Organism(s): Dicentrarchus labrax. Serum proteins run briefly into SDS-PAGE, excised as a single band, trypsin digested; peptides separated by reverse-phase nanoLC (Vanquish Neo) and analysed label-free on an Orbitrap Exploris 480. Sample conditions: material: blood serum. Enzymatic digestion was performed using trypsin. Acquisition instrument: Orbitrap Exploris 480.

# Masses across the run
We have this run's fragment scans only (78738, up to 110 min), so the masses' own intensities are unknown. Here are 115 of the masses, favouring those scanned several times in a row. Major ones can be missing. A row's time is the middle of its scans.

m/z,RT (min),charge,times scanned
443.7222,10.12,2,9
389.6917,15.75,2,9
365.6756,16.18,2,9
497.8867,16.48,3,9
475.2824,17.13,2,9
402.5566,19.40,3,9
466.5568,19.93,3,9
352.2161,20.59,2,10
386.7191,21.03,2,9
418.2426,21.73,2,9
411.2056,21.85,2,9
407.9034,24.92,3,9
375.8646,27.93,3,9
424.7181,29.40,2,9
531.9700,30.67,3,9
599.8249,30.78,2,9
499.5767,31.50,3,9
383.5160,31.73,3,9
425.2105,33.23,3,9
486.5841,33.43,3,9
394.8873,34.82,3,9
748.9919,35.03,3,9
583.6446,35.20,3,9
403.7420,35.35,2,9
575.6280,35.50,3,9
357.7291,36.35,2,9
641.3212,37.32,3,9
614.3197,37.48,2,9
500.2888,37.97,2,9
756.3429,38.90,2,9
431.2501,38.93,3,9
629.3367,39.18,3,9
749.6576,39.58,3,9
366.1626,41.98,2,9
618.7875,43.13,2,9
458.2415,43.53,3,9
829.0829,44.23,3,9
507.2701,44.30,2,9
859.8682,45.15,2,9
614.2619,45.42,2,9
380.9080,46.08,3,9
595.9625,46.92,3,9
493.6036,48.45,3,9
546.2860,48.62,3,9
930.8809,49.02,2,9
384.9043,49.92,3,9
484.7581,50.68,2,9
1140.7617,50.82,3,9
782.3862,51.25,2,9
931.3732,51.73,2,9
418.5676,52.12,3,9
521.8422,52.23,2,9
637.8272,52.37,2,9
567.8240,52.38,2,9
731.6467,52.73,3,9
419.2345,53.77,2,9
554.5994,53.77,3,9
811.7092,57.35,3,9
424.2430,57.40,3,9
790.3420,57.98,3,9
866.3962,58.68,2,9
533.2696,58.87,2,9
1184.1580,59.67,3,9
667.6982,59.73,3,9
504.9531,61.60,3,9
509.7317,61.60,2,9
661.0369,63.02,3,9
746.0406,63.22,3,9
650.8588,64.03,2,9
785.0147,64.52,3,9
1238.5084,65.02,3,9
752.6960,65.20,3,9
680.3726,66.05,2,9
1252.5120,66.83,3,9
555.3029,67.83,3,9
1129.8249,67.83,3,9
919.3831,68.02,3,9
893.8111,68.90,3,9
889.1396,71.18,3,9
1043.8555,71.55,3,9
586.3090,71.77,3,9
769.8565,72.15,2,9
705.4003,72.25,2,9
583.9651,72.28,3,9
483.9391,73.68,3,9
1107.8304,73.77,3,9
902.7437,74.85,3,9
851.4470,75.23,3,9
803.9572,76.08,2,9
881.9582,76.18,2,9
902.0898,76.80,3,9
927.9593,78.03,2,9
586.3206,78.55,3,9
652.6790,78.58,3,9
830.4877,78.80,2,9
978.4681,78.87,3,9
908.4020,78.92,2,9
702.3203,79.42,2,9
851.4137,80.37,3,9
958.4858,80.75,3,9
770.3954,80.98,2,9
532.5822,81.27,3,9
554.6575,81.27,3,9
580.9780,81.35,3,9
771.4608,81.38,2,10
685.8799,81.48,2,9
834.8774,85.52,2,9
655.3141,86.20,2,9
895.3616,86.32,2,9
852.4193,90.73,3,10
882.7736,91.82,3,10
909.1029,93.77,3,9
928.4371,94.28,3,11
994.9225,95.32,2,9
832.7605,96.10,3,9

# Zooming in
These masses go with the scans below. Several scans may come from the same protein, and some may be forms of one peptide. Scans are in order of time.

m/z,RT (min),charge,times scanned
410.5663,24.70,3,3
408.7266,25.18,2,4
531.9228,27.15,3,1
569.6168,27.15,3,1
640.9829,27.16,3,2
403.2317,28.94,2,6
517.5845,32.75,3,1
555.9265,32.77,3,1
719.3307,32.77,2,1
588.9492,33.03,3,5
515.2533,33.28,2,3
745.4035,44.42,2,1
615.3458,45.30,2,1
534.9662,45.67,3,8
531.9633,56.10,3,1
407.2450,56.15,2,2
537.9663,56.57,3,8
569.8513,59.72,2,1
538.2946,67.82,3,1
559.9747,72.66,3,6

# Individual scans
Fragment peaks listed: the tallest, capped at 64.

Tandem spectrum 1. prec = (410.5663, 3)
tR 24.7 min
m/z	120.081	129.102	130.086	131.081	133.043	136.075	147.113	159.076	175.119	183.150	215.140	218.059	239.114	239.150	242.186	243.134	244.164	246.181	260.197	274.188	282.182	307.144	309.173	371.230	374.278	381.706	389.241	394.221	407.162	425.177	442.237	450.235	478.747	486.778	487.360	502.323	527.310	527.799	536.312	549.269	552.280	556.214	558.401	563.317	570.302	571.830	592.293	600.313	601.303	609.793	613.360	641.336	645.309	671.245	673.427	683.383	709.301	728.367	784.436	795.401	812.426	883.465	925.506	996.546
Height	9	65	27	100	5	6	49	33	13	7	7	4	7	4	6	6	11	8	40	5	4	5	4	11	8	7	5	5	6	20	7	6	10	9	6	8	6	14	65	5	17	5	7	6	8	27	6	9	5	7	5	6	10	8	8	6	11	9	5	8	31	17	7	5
Match: SAVRGEQLEIK (prob. 0.50); alternatively SAVRGEQIEIK (prob. 0.50)
Mass alone cannot separate the I and L versions.
Source protein: Complement C3 (LOC127354389, A0A8C4HN87)
Marked peaks, assuming the first:
147.113,y1
260.197,y2
389.241,y3
502.323,y4
486.778,y8^2+
536.312,y9^2+
571.830,y10^2+
159.076,b2
600.313,b6
728.367,b7
129.102,y1-18
130.086,y1-17
242.186,y2-18
371.230,y3-18
613.360,y5-17
527.310,y9-18^2+
527.799,y9-17^2+
563.317,y10-17^2+
131.081,a2
215.140,internal-LE-28
243.134,internal-LE

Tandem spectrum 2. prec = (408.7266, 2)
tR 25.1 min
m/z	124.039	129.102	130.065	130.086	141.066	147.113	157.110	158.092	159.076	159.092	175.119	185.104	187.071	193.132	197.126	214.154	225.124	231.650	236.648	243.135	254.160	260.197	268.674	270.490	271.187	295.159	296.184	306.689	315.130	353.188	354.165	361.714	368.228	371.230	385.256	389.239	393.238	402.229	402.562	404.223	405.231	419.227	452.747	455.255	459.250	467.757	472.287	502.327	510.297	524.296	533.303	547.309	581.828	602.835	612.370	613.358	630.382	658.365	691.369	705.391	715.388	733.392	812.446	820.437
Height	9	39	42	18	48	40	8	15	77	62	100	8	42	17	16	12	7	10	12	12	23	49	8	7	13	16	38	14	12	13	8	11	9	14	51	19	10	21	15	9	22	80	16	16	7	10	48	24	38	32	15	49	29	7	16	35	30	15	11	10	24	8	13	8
Match: GEQLELK (prob. 0.35); alternatively GEQLEIK (prob. 0.30); alternatively GEQIEIK (prob. 0.30)
Mass alone cannot separate the I and L versions.
Source protein: Complement C3 (LOC127354389, A0A8C4HN87)
Marked peaks, assuming the first:
147.113,y1
260.197,y2
389.239,y3
502.327,y4
630.382,y5
187.071,b2
315.130,b3
129.102,y1-18
130.086,y1-17
371.230,y3-18
612.370,y5-18
613.358,y5-17
306.689,y5-18^2+
159.076,a2
Probable co-eluting peptide: RRPPGWSPLR, charge 3, m/z 407.90; its peaks: y1 175.119, y3 385.256, y4 472.287, y5 658.365, y6 715.388, y7 812.446

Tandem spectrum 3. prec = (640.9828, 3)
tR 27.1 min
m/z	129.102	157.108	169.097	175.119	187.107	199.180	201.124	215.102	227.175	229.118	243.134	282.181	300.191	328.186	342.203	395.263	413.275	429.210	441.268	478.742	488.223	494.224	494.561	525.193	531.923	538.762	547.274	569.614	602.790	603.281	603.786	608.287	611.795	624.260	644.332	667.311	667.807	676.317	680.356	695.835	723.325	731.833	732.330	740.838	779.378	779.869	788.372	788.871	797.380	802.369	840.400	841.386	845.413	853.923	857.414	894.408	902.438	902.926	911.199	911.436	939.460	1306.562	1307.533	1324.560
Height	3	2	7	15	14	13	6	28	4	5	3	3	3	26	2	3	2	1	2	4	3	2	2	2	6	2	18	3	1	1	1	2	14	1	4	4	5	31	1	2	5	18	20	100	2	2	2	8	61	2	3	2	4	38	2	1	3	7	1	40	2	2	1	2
Match: VDLIEEEHVC[+57.0215]SAAHRR (prob. 0.99)
Source protein: Complement C3 (LOC127354389, A0A8C4HN87)
Marked peaks:
175.119,y1
857.414,y7
429.210,y7^2+
478.742,y8^2+
547.274,y9^2+
611.795,y10^2+
676.317,y11^2+
740.838,y12^2+
797.380,y13^2+
531.923,y13^3+
853.923,y14^2+
569.614,y14^3+
911.436,y15^2+
215.102,b2
328.186,b3
441.268,b4
157.108,y1-18
680.356,y6-17
939.460,y8-17
538.762,y9-17^2+
602.790,y10-18^2+
603.281,y10-17^2+
667.311,y11-18^2+
667.807,y11-17^2+
731.833,y12-18^2+
732.330,y12-17^2+
788.372,y13-18^2+
788.871,y13-17^2+
845.413,y14-17^2+
902.438,y15-18^2+
902.926,y15-17^2+
187.107,a2
300.191,a3
413.275,a4
199.180,internal-LI-28
201.124,internal-DL-28
227.175,internal-LI
229.118,internal-DL
243.134,internal-IE
342.203,internal-DLI
525.193,internal-EEEH
603.786,y10-17^2+ isotope

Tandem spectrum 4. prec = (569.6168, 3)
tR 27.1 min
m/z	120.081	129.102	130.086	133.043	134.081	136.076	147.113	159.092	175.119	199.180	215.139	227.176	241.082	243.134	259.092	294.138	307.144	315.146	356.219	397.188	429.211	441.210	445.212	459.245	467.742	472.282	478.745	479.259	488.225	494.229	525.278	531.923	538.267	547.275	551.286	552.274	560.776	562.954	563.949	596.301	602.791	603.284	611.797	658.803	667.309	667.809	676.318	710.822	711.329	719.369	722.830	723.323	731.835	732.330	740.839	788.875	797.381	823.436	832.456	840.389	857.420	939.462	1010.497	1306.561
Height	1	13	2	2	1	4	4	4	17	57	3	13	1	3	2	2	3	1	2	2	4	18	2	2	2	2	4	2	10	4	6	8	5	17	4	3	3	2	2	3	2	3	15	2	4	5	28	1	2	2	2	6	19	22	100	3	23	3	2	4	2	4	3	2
Compared with scan 3, the neutral mass is about 214.10 Da lighter. Shared peaks include scan 3's y7^2+, y8^2+, y9^2+, y10^2+, y11^2+, y12^2+, y13^2+ and y13^3+. Moved by the same mass: scan 3's b4 to 227.176 (b2 here).
Match: LIEEEHVC[+57.0215]SAAHRR (prob. 0.99)
Source protein: Complement C3 (LOC127354389, A0A8C4HN87)
Marked peaks:
175.119,y1
857.420,y7
429.211,y7^2+
478.745,y8^2+
547.275,y9^2+
611.797,y10^2+
676.318,y11^2+
740.839,y12^2+
494.229,y12^3+
797.381,y13^2+
531.923,y13^3+
227.176,b2
356.219,b3
840.389,y7-17
939.462,y8-17
538.267,y9-18^2+
602.791,y10-18^2+
603.284,y10-17^2+
667.309,y11-18^2+
667.809,y11-17^2+
731.835,y12-18^2+
732.330,y12-17^2+
788.875,y13-17^2+
199.180,a2
215.139,internal-IE-28
241.082,internal-EE-18
243.134,internal-IE
259.092,internal-EE
133.043,imm C(cam)

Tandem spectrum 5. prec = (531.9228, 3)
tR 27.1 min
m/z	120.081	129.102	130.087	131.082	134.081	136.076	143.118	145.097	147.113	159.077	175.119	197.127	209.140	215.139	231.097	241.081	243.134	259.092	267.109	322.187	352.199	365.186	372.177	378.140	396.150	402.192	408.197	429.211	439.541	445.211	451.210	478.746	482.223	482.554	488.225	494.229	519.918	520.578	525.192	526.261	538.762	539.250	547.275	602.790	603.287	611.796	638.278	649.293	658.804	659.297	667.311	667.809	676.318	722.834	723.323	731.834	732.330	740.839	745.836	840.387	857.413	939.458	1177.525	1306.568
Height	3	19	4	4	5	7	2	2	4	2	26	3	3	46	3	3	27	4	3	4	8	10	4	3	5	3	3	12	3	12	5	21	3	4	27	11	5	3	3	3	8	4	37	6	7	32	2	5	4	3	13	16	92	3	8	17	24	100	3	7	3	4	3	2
Against scan 4, the neutral mass is about 113.08 Da lighter. The peaks in common include that scan's y7, y7^2+, y8^2+, y9^2+, y10^2+, y11^2+, y12^2+ and y12^3+. Shifted by that mass: that scan's b3 to 243.134 (b2 here).
Match: IEEEHVC[+57.0215]SAAHRR (prob. 0.99)
Source protein: Complement C3 (LOC127354389, A0A8C4HN87)
Marked peaks:
175.119,y1
857.413,y7
429.211,y7^2+
478.746,y8^2+
547.275,y9^2+
611.796,y10^2+
408.197,y10^3+
676.318,y11^2+
740.839,y12^2+
494.229,y12^3+
243.134,b2
372.177,b3
638.278,b5
840.387,y7-17
939.458,y8-17
538.762,y9-17^2+
602.790,y10-18^2+
603.287,y10-17^2+
667.311,y11-18^2+
667.809,y11-17^2+
731.834,y12-18^2+
732.330,y12-17^2+
215.139,a2
131.082,internal-SA-28
159.077,internal-SA
231.097,internal-EE-28
241.081,internal-EE-18
259.092,internal-EE
267.109,internal-EH
378.140,internal-EEH-18
396.150,internal-EEH
525.192,internal-EEEH

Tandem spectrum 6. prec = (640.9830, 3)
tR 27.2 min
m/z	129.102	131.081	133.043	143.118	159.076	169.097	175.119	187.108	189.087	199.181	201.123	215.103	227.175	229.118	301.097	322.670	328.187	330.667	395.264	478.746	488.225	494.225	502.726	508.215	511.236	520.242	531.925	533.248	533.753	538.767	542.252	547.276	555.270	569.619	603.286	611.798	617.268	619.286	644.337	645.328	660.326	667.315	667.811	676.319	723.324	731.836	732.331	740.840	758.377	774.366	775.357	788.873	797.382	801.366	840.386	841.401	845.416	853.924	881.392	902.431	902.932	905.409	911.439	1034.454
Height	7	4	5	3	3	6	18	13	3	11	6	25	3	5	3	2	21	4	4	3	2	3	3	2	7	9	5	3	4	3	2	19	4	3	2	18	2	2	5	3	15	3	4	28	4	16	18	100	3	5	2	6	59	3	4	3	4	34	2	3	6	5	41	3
Same precursor as scan 3 and at about the same time. The peaks in common include that scan's y10^2+, y11^2+, y12^2+, y13^2+, y13^3+, y14^2+, y14^3+ and y15^2+.
Match: VDLIEEEHVC[+57.0215]SAAHRR (prob. 0.99)
Source protein: Complement C3 (LOC127354389, A0A8C4HN87)
Marked peaks:
175.119,y1
478.746,y8^2+
547.276,y9^2+
611.798,y10^2+
676.319,y11^2+
740.840,y12^2+
797.382,y13^2+
531.925,y13^3+
853.924,y14^2+
569.619,y14^3+
911.439,y15^2+
215.103,b2
328.187,b3
840.386,y7-17
538.767,y9-17^2+
603.286,y10-17^2+
667.315,y11-18^2+
667.811,y11-17^2+
731.836,y12-18^2+
732.331,y12-17^2+
788.873,y13-17^2+
845.416,y14-17^2+
902.431,y15-18^2+
902.932,y15-17^2+
187.108,a2
131.081,internal-SA-28
159.076,internal-SA
199.181,internal-LI-28
201.123,internal-DL-28
227.175,internal-LI
229.118,internal-DL
133.043,imm C(cam)

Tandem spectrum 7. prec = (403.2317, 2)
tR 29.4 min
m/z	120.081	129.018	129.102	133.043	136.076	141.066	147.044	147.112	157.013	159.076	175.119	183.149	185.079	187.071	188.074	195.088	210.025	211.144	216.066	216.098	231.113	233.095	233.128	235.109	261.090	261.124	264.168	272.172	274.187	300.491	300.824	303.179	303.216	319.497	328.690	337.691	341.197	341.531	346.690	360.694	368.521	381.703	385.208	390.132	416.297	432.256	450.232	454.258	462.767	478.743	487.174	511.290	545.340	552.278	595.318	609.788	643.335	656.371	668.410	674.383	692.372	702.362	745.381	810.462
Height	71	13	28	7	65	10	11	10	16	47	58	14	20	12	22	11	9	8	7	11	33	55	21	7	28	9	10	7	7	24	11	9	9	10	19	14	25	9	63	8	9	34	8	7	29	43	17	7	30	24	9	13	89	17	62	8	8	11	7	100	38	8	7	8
Match: LPYSAVR (prob. 0.70); alternatively anything else (prob. 0.30)
Source protein: Complement C3 (LOC127354389, A0A8C4HN87), if the peptide is right
Marked peaks:
175.119,y1
274.187,y2
432.256,y4
595.318,y5
692.372,y6
346.690,y6^2+
211.144,b2
183.149,a2
136.076,imm Y

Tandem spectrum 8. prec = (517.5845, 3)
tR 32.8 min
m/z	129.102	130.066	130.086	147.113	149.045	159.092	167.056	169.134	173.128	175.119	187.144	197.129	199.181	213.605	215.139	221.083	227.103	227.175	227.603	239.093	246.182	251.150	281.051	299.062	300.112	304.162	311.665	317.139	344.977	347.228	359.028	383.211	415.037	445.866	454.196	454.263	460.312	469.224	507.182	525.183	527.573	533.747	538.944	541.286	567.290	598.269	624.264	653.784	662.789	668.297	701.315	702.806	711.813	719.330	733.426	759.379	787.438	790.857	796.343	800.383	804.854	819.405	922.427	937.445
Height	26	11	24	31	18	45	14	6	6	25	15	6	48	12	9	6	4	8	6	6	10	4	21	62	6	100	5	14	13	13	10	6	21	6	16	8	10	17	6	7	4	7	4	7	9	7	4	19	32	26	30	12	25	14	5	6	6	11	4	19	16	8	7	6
Relative to scan 4, the neutral mass is about 156.10 Da lighter. Recurring here: that scan's b2 and y1. Moved by the same mass, divided by the ion's charge: scan 4's y7 to 701.315 (y6 here), y9^2+ to 469.224 (y8^2+ here), y10^2+ to 533.747 (y9^2+ here), y11^2+ to 598.269 (y10^2+ here), y12^2+ to 662.789 (y11^2+ here).
Match: LIEEEHVC[+57.0215]SAAHR (prob. 0.99)
Source protein: Complement C3 (LOC127354389, A0A8C4HN87)
Marked peaks:
175.119,y1
383.211,y3
541.286,y5
701.315,y6
800.383,y7
937.445,y8
469.224,y8^2+
533.747,y9^2+
598.269,y10^2+
662.789,y11^2+
719.330,y12^2+
227.175,b2
653.784,y11-18^2+
199.181,a2

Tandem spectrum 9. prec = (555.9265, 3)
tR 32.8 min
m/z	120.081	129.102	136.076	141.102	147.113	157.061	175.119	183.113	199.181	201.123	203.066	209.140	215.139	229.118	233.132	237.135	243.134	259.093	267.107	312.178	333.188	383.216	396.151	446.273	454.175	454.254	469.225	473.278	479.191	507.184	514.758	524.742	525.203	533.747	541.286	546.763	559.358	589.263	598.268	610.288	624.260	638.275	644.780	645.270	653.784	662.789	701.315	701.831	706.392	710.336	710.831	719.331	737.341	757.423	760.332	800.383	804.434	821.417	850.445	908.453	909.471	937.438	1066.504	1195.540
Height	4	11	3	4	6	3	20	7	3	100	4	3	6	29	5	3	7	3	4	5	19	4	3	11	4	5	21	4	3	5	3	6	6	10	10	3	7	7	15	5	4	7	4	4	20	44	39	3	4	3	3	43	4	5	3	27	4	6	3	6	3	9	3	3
Compared with scan 8, this peptide measures about 115.03 Da heavier. The peaks in common include that scan's y6, y7, y8, y8^2+, y9^2+, y10^2+, y11^2+ and y12^2+.
Match: DLIEEEHVC[+57.0215]SAAHR (prob. 0.99)
Source protein: Complement C3 (LOC127354389, A0A8C4HN87)
Marked peaks:
175.119,y1
312.178,y2
383.216,y3
454.254,y4
541.286,y5
701.315,y6
800.383,y7
937.438,y8
469.225,y8^2+
533.747,y9^2+
598.268,y10^2+
662.789,y11^2+
719.331,y12^2+
229.118,b2
524.742,y9-18^2+
589.263,y10-18^2+
653.784,y11-18^2+
201.123,a2
209.140,internal-HV-28
215.139,internal-IE-28
237.135,internal-HV
243.134,internal-IE
259.093,internal-EE
267.107,internal-EH
396.151,internal-EEH

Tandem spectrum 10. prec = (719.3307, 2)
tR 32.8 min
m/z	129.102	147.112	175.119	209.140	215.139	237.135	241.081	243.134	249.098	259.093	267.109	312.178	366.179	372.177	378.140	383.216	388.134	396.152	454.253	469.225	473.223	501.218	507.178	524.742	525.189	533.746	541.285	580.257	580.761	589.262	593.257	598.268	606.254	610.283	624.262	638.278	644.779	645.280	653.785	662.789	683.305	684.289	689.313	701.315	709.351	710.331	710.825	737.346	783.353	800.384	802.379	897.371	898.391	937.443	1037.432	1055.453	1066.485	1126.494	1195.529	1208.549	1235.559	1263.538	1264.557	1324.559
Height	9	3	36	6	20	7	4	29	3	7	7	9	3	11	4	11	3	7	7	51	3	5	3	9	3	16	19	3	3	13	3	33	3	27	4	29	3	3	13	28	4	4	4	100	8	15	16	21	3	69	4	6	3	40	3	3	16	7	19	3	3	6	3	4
Compared with scan 8, the neutral mass is about 113.08 Da lighter. Recurring here: scan 8's y5, y6, y7, y8, y8^2+, y9^2+, y10^2+ and y11^2+.
Match: IEEEHVC[+57.0215]SAAHR (prob. 0.99)
Source protein: Complement C3 (LOC127354389, A0A8C4HN87)
Marked peaks:
175.119,y1
312.178,y2
383.216,y3
454.253,y4
541.285,y5
701.315,y6
800.384,y7
937.443,y8
469.225,y8^2+
1066.485,y9
533.746,y9^2+
1195.529,y10
598.268,y10^2+
1324.559,y11
662.789,y11^2+
243.134,b2
372.177,b3
501.218,b4
638.278,b5
737.346,b6
897.371,b7
1055.453,b9
1126.494,b10
1263.538,b11
683.305,y6-18
684.289,y6-17
783.353,y7-17
524.742,y9-18^2+
589.262,y10-18^2+
653.785,y11-18^2+
1037.432,b9-18
215.139,a2
473.223,a4
610.283,a5
709.351,a6
710.331,parent-18^2+
710.825,parent-17^2+
209.140,internal-HV-28
237.135,internal-HV
241.081,internal-EE-18
249.098,internal-EH-18
259.093,internal-EE
267.109,internal-EH
366.179,internal-EHV
378.140,internal-EEH-18
388.134,internal-EEE
396.152,internal-EEH

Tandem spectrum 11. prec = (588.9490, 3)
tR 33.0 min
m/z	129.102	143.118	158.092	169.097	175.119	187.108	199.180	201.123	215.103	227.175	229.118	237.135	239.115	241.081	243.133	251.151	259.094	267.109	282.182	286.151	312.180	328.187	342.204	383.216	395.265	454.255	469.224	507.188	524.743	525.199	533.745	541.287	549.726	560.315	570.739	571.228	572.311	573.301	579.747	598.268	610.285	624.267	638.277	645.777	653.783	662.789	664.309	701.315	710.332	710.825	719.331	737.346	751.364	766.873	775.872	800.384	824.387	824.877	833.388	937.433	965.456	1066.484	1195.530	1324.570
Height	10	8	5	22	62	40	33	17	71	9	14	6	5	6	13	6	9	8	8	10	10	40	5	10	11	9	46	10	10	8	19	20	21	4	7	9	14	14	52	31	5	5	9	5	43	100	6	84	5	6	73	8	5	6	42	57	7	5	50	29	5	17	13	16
Relative to scan 9, this peptide measures about 99.07 Da heavier. Recurring here: scan 9's y5, y6, y7, y8^2+, y9^2+, y10^2+, y11^2+ and y12^2+. Moved by the same mass: scan 9's b2 to 328.187 (b3 here).
Match: VDLIEEEHVC[+57.0215]SAAHR (prob. 0.99)
Source protein: Complement C3 (LOC127354389, A0A8C4HN87)
Marked peaks:
175.119,y1
312.180,y2
383.216,y3
454.255,y4
541.287,y5
701.315,y6
800.384,y7
469.224,y8^2+
1066.484,y9
533.745,y9^2+
1195.530,y10
598.268,y10^2+
1324.570,y11
662.789,y11^2+
719.331,y12^2+
775.872,y13^2+
833.388,y14^2+
215.103,b2
328.187,b3
965.456,b8
158.092,y1-17
524.743,y9-18^2+
653.783,y11-18^2+
710.332,y12-18^2+
710.825,y12-17^2+
766.873,y13-18^2+
824.387,y14-18^2+
824.877,y14-17^2+
187.108,a2
199.180,internal-LI-28
201.123,internal-DL-28
227.175,internal-LI
229.118,internal-DL
237.135,internal-HV
239.115,internal-EH-28
241.081,internal-EE-18
243.133,internal-IE
259.094,internal-EE
267.109,internal-EH
342.204,internal-DLI

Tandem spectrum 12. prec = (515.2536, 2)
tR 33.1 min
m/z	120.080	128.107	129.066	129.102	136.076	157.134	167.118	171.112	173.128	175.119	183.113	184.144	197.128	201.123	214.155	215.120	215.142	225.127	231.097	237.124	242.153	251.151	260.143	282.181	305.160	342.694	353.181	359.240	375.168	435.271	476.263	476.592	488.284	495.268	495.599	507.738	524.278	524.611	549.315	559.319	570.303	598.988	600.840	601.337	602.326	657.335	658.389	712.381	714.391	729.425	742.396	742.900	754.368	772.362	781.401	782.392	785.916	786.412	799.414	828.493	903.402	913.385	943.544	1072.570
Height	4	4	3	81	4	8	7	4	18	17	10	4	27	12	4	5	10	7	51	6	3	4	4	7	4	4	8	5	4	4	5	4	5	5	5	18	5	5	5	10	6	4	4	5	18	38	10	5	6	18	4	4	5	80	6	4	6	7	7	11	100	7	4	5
Match: AILHNYSPD (prob. 0.60); alternatively anything else (prob. 0.40)
Source protein: Complement C3 (LOC127354389, A0A8C4HN87), if the peptide is right
Marked peaks:
231.097,y2
435.271,b4
549.315,b5
712.381,b6
799.414,b7
167.118,b2-18
781.401,b7-18
782.392,b7-17
157.134,a2
136.076,imm Y

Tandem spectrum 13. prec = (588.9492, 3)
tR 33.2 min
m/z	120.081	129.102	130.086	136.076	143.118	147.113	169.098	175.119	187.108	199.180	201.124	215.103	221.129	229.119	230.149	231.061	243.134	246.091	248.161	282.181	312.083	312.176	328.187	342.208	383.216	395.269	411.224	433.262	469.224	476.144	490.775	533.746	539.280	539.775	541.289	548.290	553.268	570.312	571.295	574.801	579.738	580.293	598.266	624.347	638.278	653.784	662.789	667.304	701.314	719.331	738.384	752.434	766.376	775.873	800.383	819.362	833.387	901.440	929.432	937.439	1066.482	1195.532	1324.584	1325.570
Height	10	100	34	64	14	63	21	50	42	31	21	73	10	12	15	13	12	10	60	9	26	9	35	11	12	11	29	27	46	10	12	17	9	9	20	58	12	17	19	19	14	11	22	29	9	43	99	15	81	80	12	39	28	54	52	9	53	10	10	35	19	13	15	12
The same precursor as scan 11 and at about the same time. The peaks in common include that scan's y9, y9^2+, y10, y10^2+, y11^2+, y12^2+, y13^2+ and y14^2+.
Match: VDLIEEEHVC[+57.0215]SAAHR (prob. 0.99)
Source protein: Complement C3 (LOC127354389, A0A8C4HN87)
Marked peaks:
175.119,y1
312.176,y2
383.216,y3
541.289,y5
701.314,y6
800.383,y7
937.439,y8
469.224,y8^2+
1066.482,y9
533.746,y9^2+
1195.532,y10
598.266,y10^2+
662.789,y11^2+
719.331,y12^2+
775.873,y13^2+
833.387,y14^2+
215.103,b2
328.187,b3
570.312,b5
653.784,y11-18^2+
187.108,a2
201.124,internal-DL-28
229.119,internal-DL
243.134,internal-IE

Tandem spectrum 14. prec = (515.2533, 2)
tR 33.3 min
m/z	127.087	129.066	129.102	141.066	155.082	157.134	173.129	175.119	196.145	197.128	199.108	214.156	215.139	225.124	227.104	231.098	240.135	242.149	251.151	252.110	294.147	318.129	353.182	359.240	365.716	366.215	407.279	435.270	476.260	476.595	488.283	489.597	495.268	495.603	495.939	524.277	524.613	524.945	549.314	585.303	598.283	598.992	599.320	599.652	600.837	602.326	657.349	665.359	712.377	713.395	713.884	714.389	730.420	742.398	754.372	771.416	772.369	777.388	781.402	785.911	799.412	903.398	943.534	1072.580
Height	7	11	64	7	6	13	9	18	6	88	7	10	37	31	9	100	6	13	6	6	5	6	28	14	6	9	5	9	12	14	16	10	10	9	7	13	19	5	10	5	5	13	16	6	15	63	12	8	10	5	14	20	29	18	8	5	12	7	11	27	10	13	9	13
Match: AILHNYSPD (prob. 0.95)
Source protein: Complement C3 (LOC127354389, A0A8C4HN87)
Marked peaks:
231.098,y2
318.129,y3
435.270,b4
549.314,b5
712.377,b6
799.412,b7
781.402,b7-18
157.134,a2
407.279,a4
771.416,a7

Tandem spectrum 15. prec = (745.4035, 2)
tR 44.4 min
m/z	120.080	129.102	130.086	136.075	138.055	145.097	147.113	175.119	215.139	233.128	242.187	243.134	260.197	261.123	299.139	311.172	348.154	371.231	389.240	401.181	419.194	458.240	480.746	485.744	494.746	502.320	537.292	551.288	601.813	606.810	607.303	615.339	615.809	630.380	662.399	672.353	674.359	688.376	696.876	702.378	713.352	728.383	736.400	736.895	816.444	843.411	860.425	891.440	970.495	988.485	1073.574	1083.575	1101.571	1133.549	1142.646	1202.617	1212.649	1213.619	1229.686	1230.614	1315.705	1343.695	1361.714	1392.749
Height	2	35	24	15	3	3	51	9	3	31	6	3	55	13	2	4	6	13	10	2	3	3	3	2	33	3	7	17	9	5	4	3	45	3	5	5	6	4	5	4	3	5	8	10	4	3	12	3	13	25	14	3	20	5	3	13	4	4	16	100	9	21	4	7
Match: PYSAVRGEQLEIK (prob. 0.50); alternatively PYSAVRGEQIEIK (prob. 0.50)
Mass alone cannot separate the I and L versions.
Source protein: Complement C3 (LOC127354389, A0A8C4HN87)
Marked peaks, assuming the first:
147.113,y1
260.197,y2
389.240,y3
502.320,y4
630.380,y5
816.444,y7
1142.646,y10
1229.686,y11
615.339,y11^2+
1392.749,y12
696.876,y12^2+
261.123,b2
348.154,b3
419.194,b4
674.359,b6
860.425,b8
988.485,b9
494.746,b9^2+
1101.571,b10
551.288,b10^2+
1230.614,b11
615.809,b11^2+
1343.695,b12
672.353,b12^2+
129.102,y1-18
130.086,y1-17
242.187,y2-18
371.231,y3-18
1212.649,y11-17
401.181,b4-18
485.744,b9-18^2+
606.810,b11-18^2+
607.303,b11-17^2+
233.128,a2
1073.574,a10
1202.617,a11
1315.705,a12
736.400,parent-18^2+
736.895,parent-17^2+
215.139,internal-LE-28
243.134,internal-LE
136.075,imm Y

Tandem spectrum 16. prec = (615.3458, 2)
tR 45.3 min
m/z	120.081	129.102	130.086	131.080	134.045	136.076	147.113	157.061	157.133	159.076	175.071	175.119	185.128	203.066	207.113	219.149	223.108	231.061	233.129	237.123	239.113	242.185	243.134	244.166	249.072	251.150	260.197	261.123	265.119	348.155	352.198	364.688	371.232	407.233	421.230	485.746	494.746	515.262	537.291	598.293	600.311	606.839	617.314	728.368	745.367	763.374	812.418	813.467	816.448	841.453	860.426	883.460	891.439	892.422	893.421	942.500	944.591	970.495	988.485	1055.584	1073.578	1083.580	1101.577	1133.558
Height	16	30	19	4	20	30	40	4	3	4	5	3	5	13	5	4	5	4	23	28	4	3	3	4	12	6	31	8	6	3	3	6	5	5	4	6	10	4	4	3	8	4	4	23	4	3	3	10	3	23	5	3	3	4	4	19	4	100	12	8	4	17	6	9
Match: SAVRGEQLEIK (prob. 0.50); alternatively SAVRGEQIEIK (prob. 0.50)
Mass alone cannot separate the I and L versions.
Source protein: Complement C3 (LOC127354389, A0A8C4HN87)
Marked peaks, assuming the first:
147.113,y1
260.197,y2
816.448,y7
159.076,b2
600.311,b6
728.368,b7
364.688,b7^2+
841.453,b8
421.230,b8^2+
970.495,b9
485.746,b9^2+
1083.580,b10
129.102,y1-18
130.086,y1-17
242.185,y2-18
371.232,y3-18
131.080,a2
942.500,a9
1055.584,a10
606.839,parent-17^2+
243.134,internal-LE

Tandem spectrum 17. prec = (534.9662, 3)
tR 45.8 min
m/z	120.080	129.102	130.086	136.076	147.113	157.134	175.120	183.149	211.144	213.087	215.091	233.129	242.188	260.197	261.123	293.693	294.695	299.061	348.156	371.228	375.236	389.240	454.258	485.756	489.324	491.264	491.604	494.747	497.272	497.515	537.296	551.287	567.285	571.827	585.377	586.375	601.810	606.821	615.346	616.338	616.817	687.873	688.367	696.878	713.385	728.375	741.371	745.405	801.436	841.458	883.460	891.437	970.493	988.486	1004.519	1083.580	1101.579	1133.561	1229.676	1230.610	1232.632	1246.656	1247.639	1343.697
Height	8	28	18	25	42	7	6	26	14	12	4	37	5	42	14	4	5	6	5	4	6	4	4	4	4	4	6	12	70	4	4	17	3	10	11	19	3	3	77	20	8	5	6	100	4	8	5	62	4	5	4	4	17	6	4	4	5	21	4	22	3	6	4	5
Match: LPYSAVRGEQLEIK (prob. 0.50); alternatively LPYSAVRGEQIEIK (prob. 0.50)
Mass alone cannot separate the I and L versions.
Source protein: Complement C3 (LOC127354389, A0A8C4HN87)
Marked peaks, assuming the first:
147.113,y1
260.197,y2
389.240,y3
571.827,y10^2+
1229.676,y11
615.346,y11^2+
696.878,y12^2+
745.405,y13^2+
497.272,y13^3+
211.144,b2
1101.579,b10
551.287,b10^2+
1343.697,b12
129.102,y1-18
130.086,y1-17
242.188,y2-18
371.228,y3-18
687.873,y12-18^2+
688.367,y12-17^2+
183.149,a2
233.129,internal-PY-28
261.123,internal-PY
348.156,internal-PYS
136.076,imm Y

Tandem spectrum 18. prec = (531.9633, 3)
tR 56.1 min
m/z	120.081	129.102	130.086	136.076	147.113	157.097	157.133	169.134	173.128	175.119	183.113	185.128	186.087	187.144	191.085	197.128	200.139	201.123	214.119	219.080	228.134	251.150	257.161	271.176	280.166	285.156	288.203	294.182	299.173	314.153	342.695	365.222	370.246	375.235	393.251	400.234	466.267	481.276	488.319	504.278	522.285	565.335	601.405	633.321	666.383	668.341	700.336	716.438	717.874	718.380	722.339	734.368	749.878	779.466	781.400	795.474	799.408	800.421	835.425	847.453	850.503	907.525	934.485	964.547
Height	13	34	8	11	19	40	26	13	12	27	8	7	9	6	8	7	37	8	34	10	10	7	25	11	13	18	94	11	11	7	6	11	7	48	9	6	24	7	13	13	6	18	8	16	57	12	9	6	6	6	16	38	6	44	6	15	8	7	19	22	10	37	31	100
Match: AILHNYSPD[-18.0106]LITVR (prob. 0.35); alternatively anything else (prob. 0.65)
Source protein: Complement C3 (LOC127354389, A0A8C4HN87), if the peptide is right
Marked peaks:
175.119,y1
375.235,y3
488.319,y4
601.405,y5
795.474,y7
185.128,b2
799.408,b7
257.161,y2-17
781.400,b7-18
157.133,a2
136.076,imm Y

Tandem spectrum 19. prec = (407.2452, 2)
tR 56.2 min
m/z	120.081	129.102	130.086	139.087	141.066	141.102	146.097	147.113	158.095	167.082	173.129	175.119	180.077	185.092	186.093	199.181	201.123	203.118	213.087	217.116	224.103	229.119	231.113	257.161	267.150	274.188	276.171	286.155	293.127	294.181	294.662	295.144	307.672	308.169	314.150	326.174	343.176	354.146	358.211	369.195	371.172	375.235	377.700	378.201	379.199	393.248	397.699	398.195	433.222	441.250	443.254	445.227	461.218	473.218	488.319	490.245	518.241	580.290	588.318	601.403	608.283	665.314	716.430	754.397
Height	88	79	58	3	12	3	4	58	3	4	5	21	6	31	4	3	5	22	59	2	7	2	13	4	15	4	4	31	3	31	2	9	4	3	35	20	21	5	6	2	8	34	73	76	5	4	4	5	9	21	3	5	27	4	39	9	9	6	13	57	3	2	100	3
Match: PDLITVR (prob. 0.99)
Source protein: Complement C3 (LOC127354389, A0A8C4HN87)
Marked peaks:
175.119,y1
274.188,y2
375.235,y3
488.319,y4
601.403,y5
716.430,y6
213.087,b2
326.174,b3
158.095,y1-17
257.161,y2-17
358.211,y3-17
185.092,a2

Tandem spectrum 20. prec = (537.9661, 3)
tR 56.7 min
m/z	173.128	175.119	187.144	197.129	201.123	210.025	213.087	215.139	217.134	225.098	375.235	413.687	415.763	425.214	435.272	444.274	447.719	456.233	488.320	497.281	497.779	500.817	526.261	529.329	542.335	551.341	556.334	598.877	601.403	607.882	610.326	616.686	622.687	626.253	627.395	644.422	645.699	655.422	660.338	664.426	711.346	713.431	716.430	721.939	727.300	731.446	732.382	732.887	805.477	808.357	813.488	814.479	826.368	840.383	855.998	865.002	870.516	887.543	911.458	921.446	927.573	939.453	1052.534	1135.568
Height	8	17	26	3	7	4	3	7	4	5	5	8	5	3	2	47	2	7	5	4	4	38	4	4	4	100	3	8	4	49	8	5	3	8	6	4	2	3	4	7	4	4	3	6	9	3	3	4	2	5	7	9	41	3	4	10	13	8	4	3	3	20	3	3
Relative to scan 19, this peptide measures about 798.40 Da heavier. Shared peaks include that scan's y1, y3, y4, y5 and y6.
Match: AILHNYSPDLITVR (prob. 0.90)
Source protein: Complement C3 (LOC127354389, A0A8C4HN87)
Marked peaks:
175.119,y1
375.235,y3
488.320,y4
601.403,y5
716.430,y6
813.488,y7
435.272,b4
610.326,b11-18^2+

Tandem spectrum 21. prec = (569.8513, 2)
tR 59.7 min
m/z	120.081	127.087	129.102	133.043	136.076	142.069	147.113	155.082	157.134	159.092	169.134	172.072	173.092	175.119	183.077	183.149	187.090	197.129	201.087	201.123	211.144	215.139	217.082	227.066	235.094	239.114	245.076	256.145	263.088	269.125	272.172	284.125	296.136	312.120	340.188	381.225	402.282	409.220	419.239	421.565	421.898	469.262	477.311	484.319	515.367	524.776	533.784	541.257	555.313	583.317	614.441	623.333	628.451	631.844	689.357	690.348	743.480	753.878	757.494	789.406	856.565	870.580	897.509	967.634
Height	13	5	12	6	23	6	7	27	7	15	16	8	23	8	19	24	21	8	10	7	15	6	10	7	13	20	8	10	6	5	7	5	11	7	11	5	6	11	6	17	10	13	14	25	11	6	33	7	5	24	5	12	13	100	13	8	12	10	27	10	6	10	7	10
Match: GNPLEIIVRK (prob. 0.90)
Source protein: Complement C3 (LOC127354389, A0A8C4HN87)
Marked peaks:
147.113,y1
402.282,y3
515.367,y4
628.451,y5
757.494,y6
870.580,y7
967.634,y8
484.319,y8^2+
172.072,b2
269.125,b3
129.102,y1-18

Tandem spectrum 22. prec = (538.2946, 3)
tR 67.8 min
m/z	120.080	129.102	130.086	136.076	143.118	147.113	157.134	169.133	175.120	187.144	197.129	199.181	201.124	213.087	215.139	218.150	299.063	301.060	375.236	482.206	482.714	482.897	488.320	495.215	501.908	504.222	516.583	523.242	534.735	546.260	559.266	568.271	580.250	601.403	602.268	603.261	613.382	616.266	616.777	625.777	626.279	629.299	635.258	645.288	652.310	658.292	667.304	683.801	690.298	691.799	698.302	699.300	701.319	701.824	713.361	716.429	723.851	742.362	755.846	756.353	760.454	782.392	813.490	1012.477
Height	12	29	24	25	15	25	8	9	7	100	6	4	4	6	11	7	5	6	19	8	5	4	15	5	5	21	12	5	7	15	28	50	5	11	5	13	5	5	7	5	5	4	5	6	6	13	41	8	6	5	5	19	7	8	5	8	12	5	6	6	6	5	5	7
Compared with scan 20, the neutral mass is about 0.99 Da heavier. Shared peaks include scan 20's y1, y3, y4, y5, y6 and y7.
Match: AILHN[+0.9840]YSPDLITVR (prob. 0.85); alternatively anything else (prob. 0.15)
Source protein: Complement C3 (LOC127354389, A0A8C4HN87)
Marked peaks:
175.120,y1
375.236,y3
488.320,y4
601.403,y5
716.429,y6
813.490,y7
713.361,b6
1012.477,b9
782.392,b7-18
157.134,a2
136.076,imm Y

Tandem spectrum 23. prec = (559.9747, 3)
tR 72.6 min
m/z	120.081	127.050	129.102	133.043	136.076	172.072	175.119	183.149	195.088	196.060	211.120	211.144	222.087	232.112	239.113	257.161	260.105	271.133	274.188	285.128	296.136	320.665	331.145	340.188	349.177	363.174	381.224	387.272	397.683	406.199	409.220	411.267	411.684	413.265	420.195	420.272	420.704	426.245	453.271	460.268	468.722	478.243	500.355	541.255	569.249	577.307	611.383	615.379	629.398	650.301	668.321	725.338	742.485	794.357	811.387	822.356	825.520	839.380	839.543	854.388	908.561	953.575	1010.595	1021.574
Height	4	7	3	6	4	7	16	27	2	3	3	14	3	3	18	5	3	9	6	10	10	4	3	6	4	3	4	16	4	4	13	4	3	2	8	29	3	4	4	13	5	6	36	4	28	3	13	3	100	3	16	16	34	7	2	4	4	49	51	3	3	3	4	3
Match: THGIC[+57.0215]VGNPLEIIVR (prob. 0.99)
Source protein: Complement C3 (LOC127354389, A0A8C4HN87)
Marked peaks:
175.119,y1
274.188,y2
387.272,y3
500.355,y4
629.398,y5
742.485,y6
839.543,y7
420.272,y7^2+
953.575,y8
1010.595,y9
239.113,b2
296.136,b3
409.220,b4
569.249,b5
285.128,b5^2+
668.321,b6
725.338,b7
363.174,b7^2+
839.380,b8
420.195,b8^2+
468.722,b9^2+
257.161,y2-17
611.383,y5-18
411.267,y7-18^2+
650.301,b6-18
822.356,b8-17
411.684,b8-17^2+
211.120,a2
381.224,a4
541.255,a5
811.387,a8
172.072,internal-GN
183.149,internal-PL-28
195.088,internal-HG
211.144,internal-PL
232.112,internal-C[+57.0215]V-28
260.105,internal-C[+57.0215]V
331.145,internal-GIC[+57.0215]
340.188,internal-PLE
453.271,internal-PLEI
133.043,imm C(cam)

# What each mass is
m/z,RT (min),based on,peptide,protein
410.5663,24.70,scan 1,SAVRGEQLEIK (I or L uncertain),Complement C3 (A0A8C4HN87)
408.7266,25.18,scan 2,GEQLELK (I or L uncertain),Complement C3 (A0A8C4HN87)
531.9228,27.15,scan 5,IEEEHVC[+57.0215]SAAHRR,Complement C3 (A0A8C4HN87)
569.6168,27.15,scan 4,LIEEEHVC[+57.0215]SAAHRR,Complement C3 (A0A8C4HN87)
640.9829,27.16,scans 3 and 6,VDLIEEEHVC[+57.0215]SAAHRR,Complement C3 (A0A8C4HN87)
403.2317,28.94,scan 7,LPYSAVR (uncertain),"Complement C3 (A0A8C4HN87), if the peptide is right"
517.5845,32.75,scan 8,LIEEEHVC[+57.0215]SAAHR,Complement C3 (A0A8C4HN87)
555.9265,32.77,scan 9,DLIEEEHVC[+57.0215]SAAHR,Complement C3 (A0A8C4HN87)
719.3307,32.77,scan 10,IEEEHVC[+57.0215]SAAHR,Complement C3 (A0A8C4HN87)
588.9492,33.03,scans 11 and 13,VDLIEEEHVC[+57.0215]SAAHR,Complement C3 (A0A8C4HN87)
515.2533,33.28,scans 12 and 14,AILHNYSPD,Complement C3 (A0A8C4HN87)
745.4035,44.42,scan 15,PYSAVRGEQLEIK (I or L uncertain),Complement C3 (A0A8C4HN87)
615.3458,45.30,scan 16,SAVRGEQLEIK (I or L uncertain),Complement C3 (A0A8C4HN87)
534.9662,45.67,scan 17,LPYSAVRGEQLEIK (I or L uncertain),Complement C3 (A0A8C4HN87)
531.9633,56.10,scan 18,AILHNYSPD[-18.0106]LITVR (only a guess),"Complement C3 (A0A8C4HN87), if the peptide is right"
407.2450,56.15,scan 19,PDLITVR,Complement C3 (A0A8C4HN87)
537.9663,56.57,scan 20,AILHNYSPDLITVR,Complement C3 (A0A8C4HN87)
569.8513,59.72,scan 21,GNPLEIIVRK,Complement C3 (A0A8C4HN87)
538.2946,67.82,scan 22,AILHN[+0.9840]YSPDLITVR,Complement C3 (A0A8C4HN87)
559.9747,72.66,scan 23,THGIC[+57.0215]VGNPLEIIVR,Complement C3 (A0A8C4HN87)

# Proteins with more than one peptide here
- Scans 1, 2, 3, 4, 5, 6, 8, 9, 10, 11, 13, 14, 15, 16, 17, 19, 20, 21, 22 and 23: 16 peptides of Complement C3 (LOC127354389, A0A8C4HN87). These scans cover residues 797-812 and 820-863 of its 1641 residues. Scans 7, 12 and 18 may belong here too.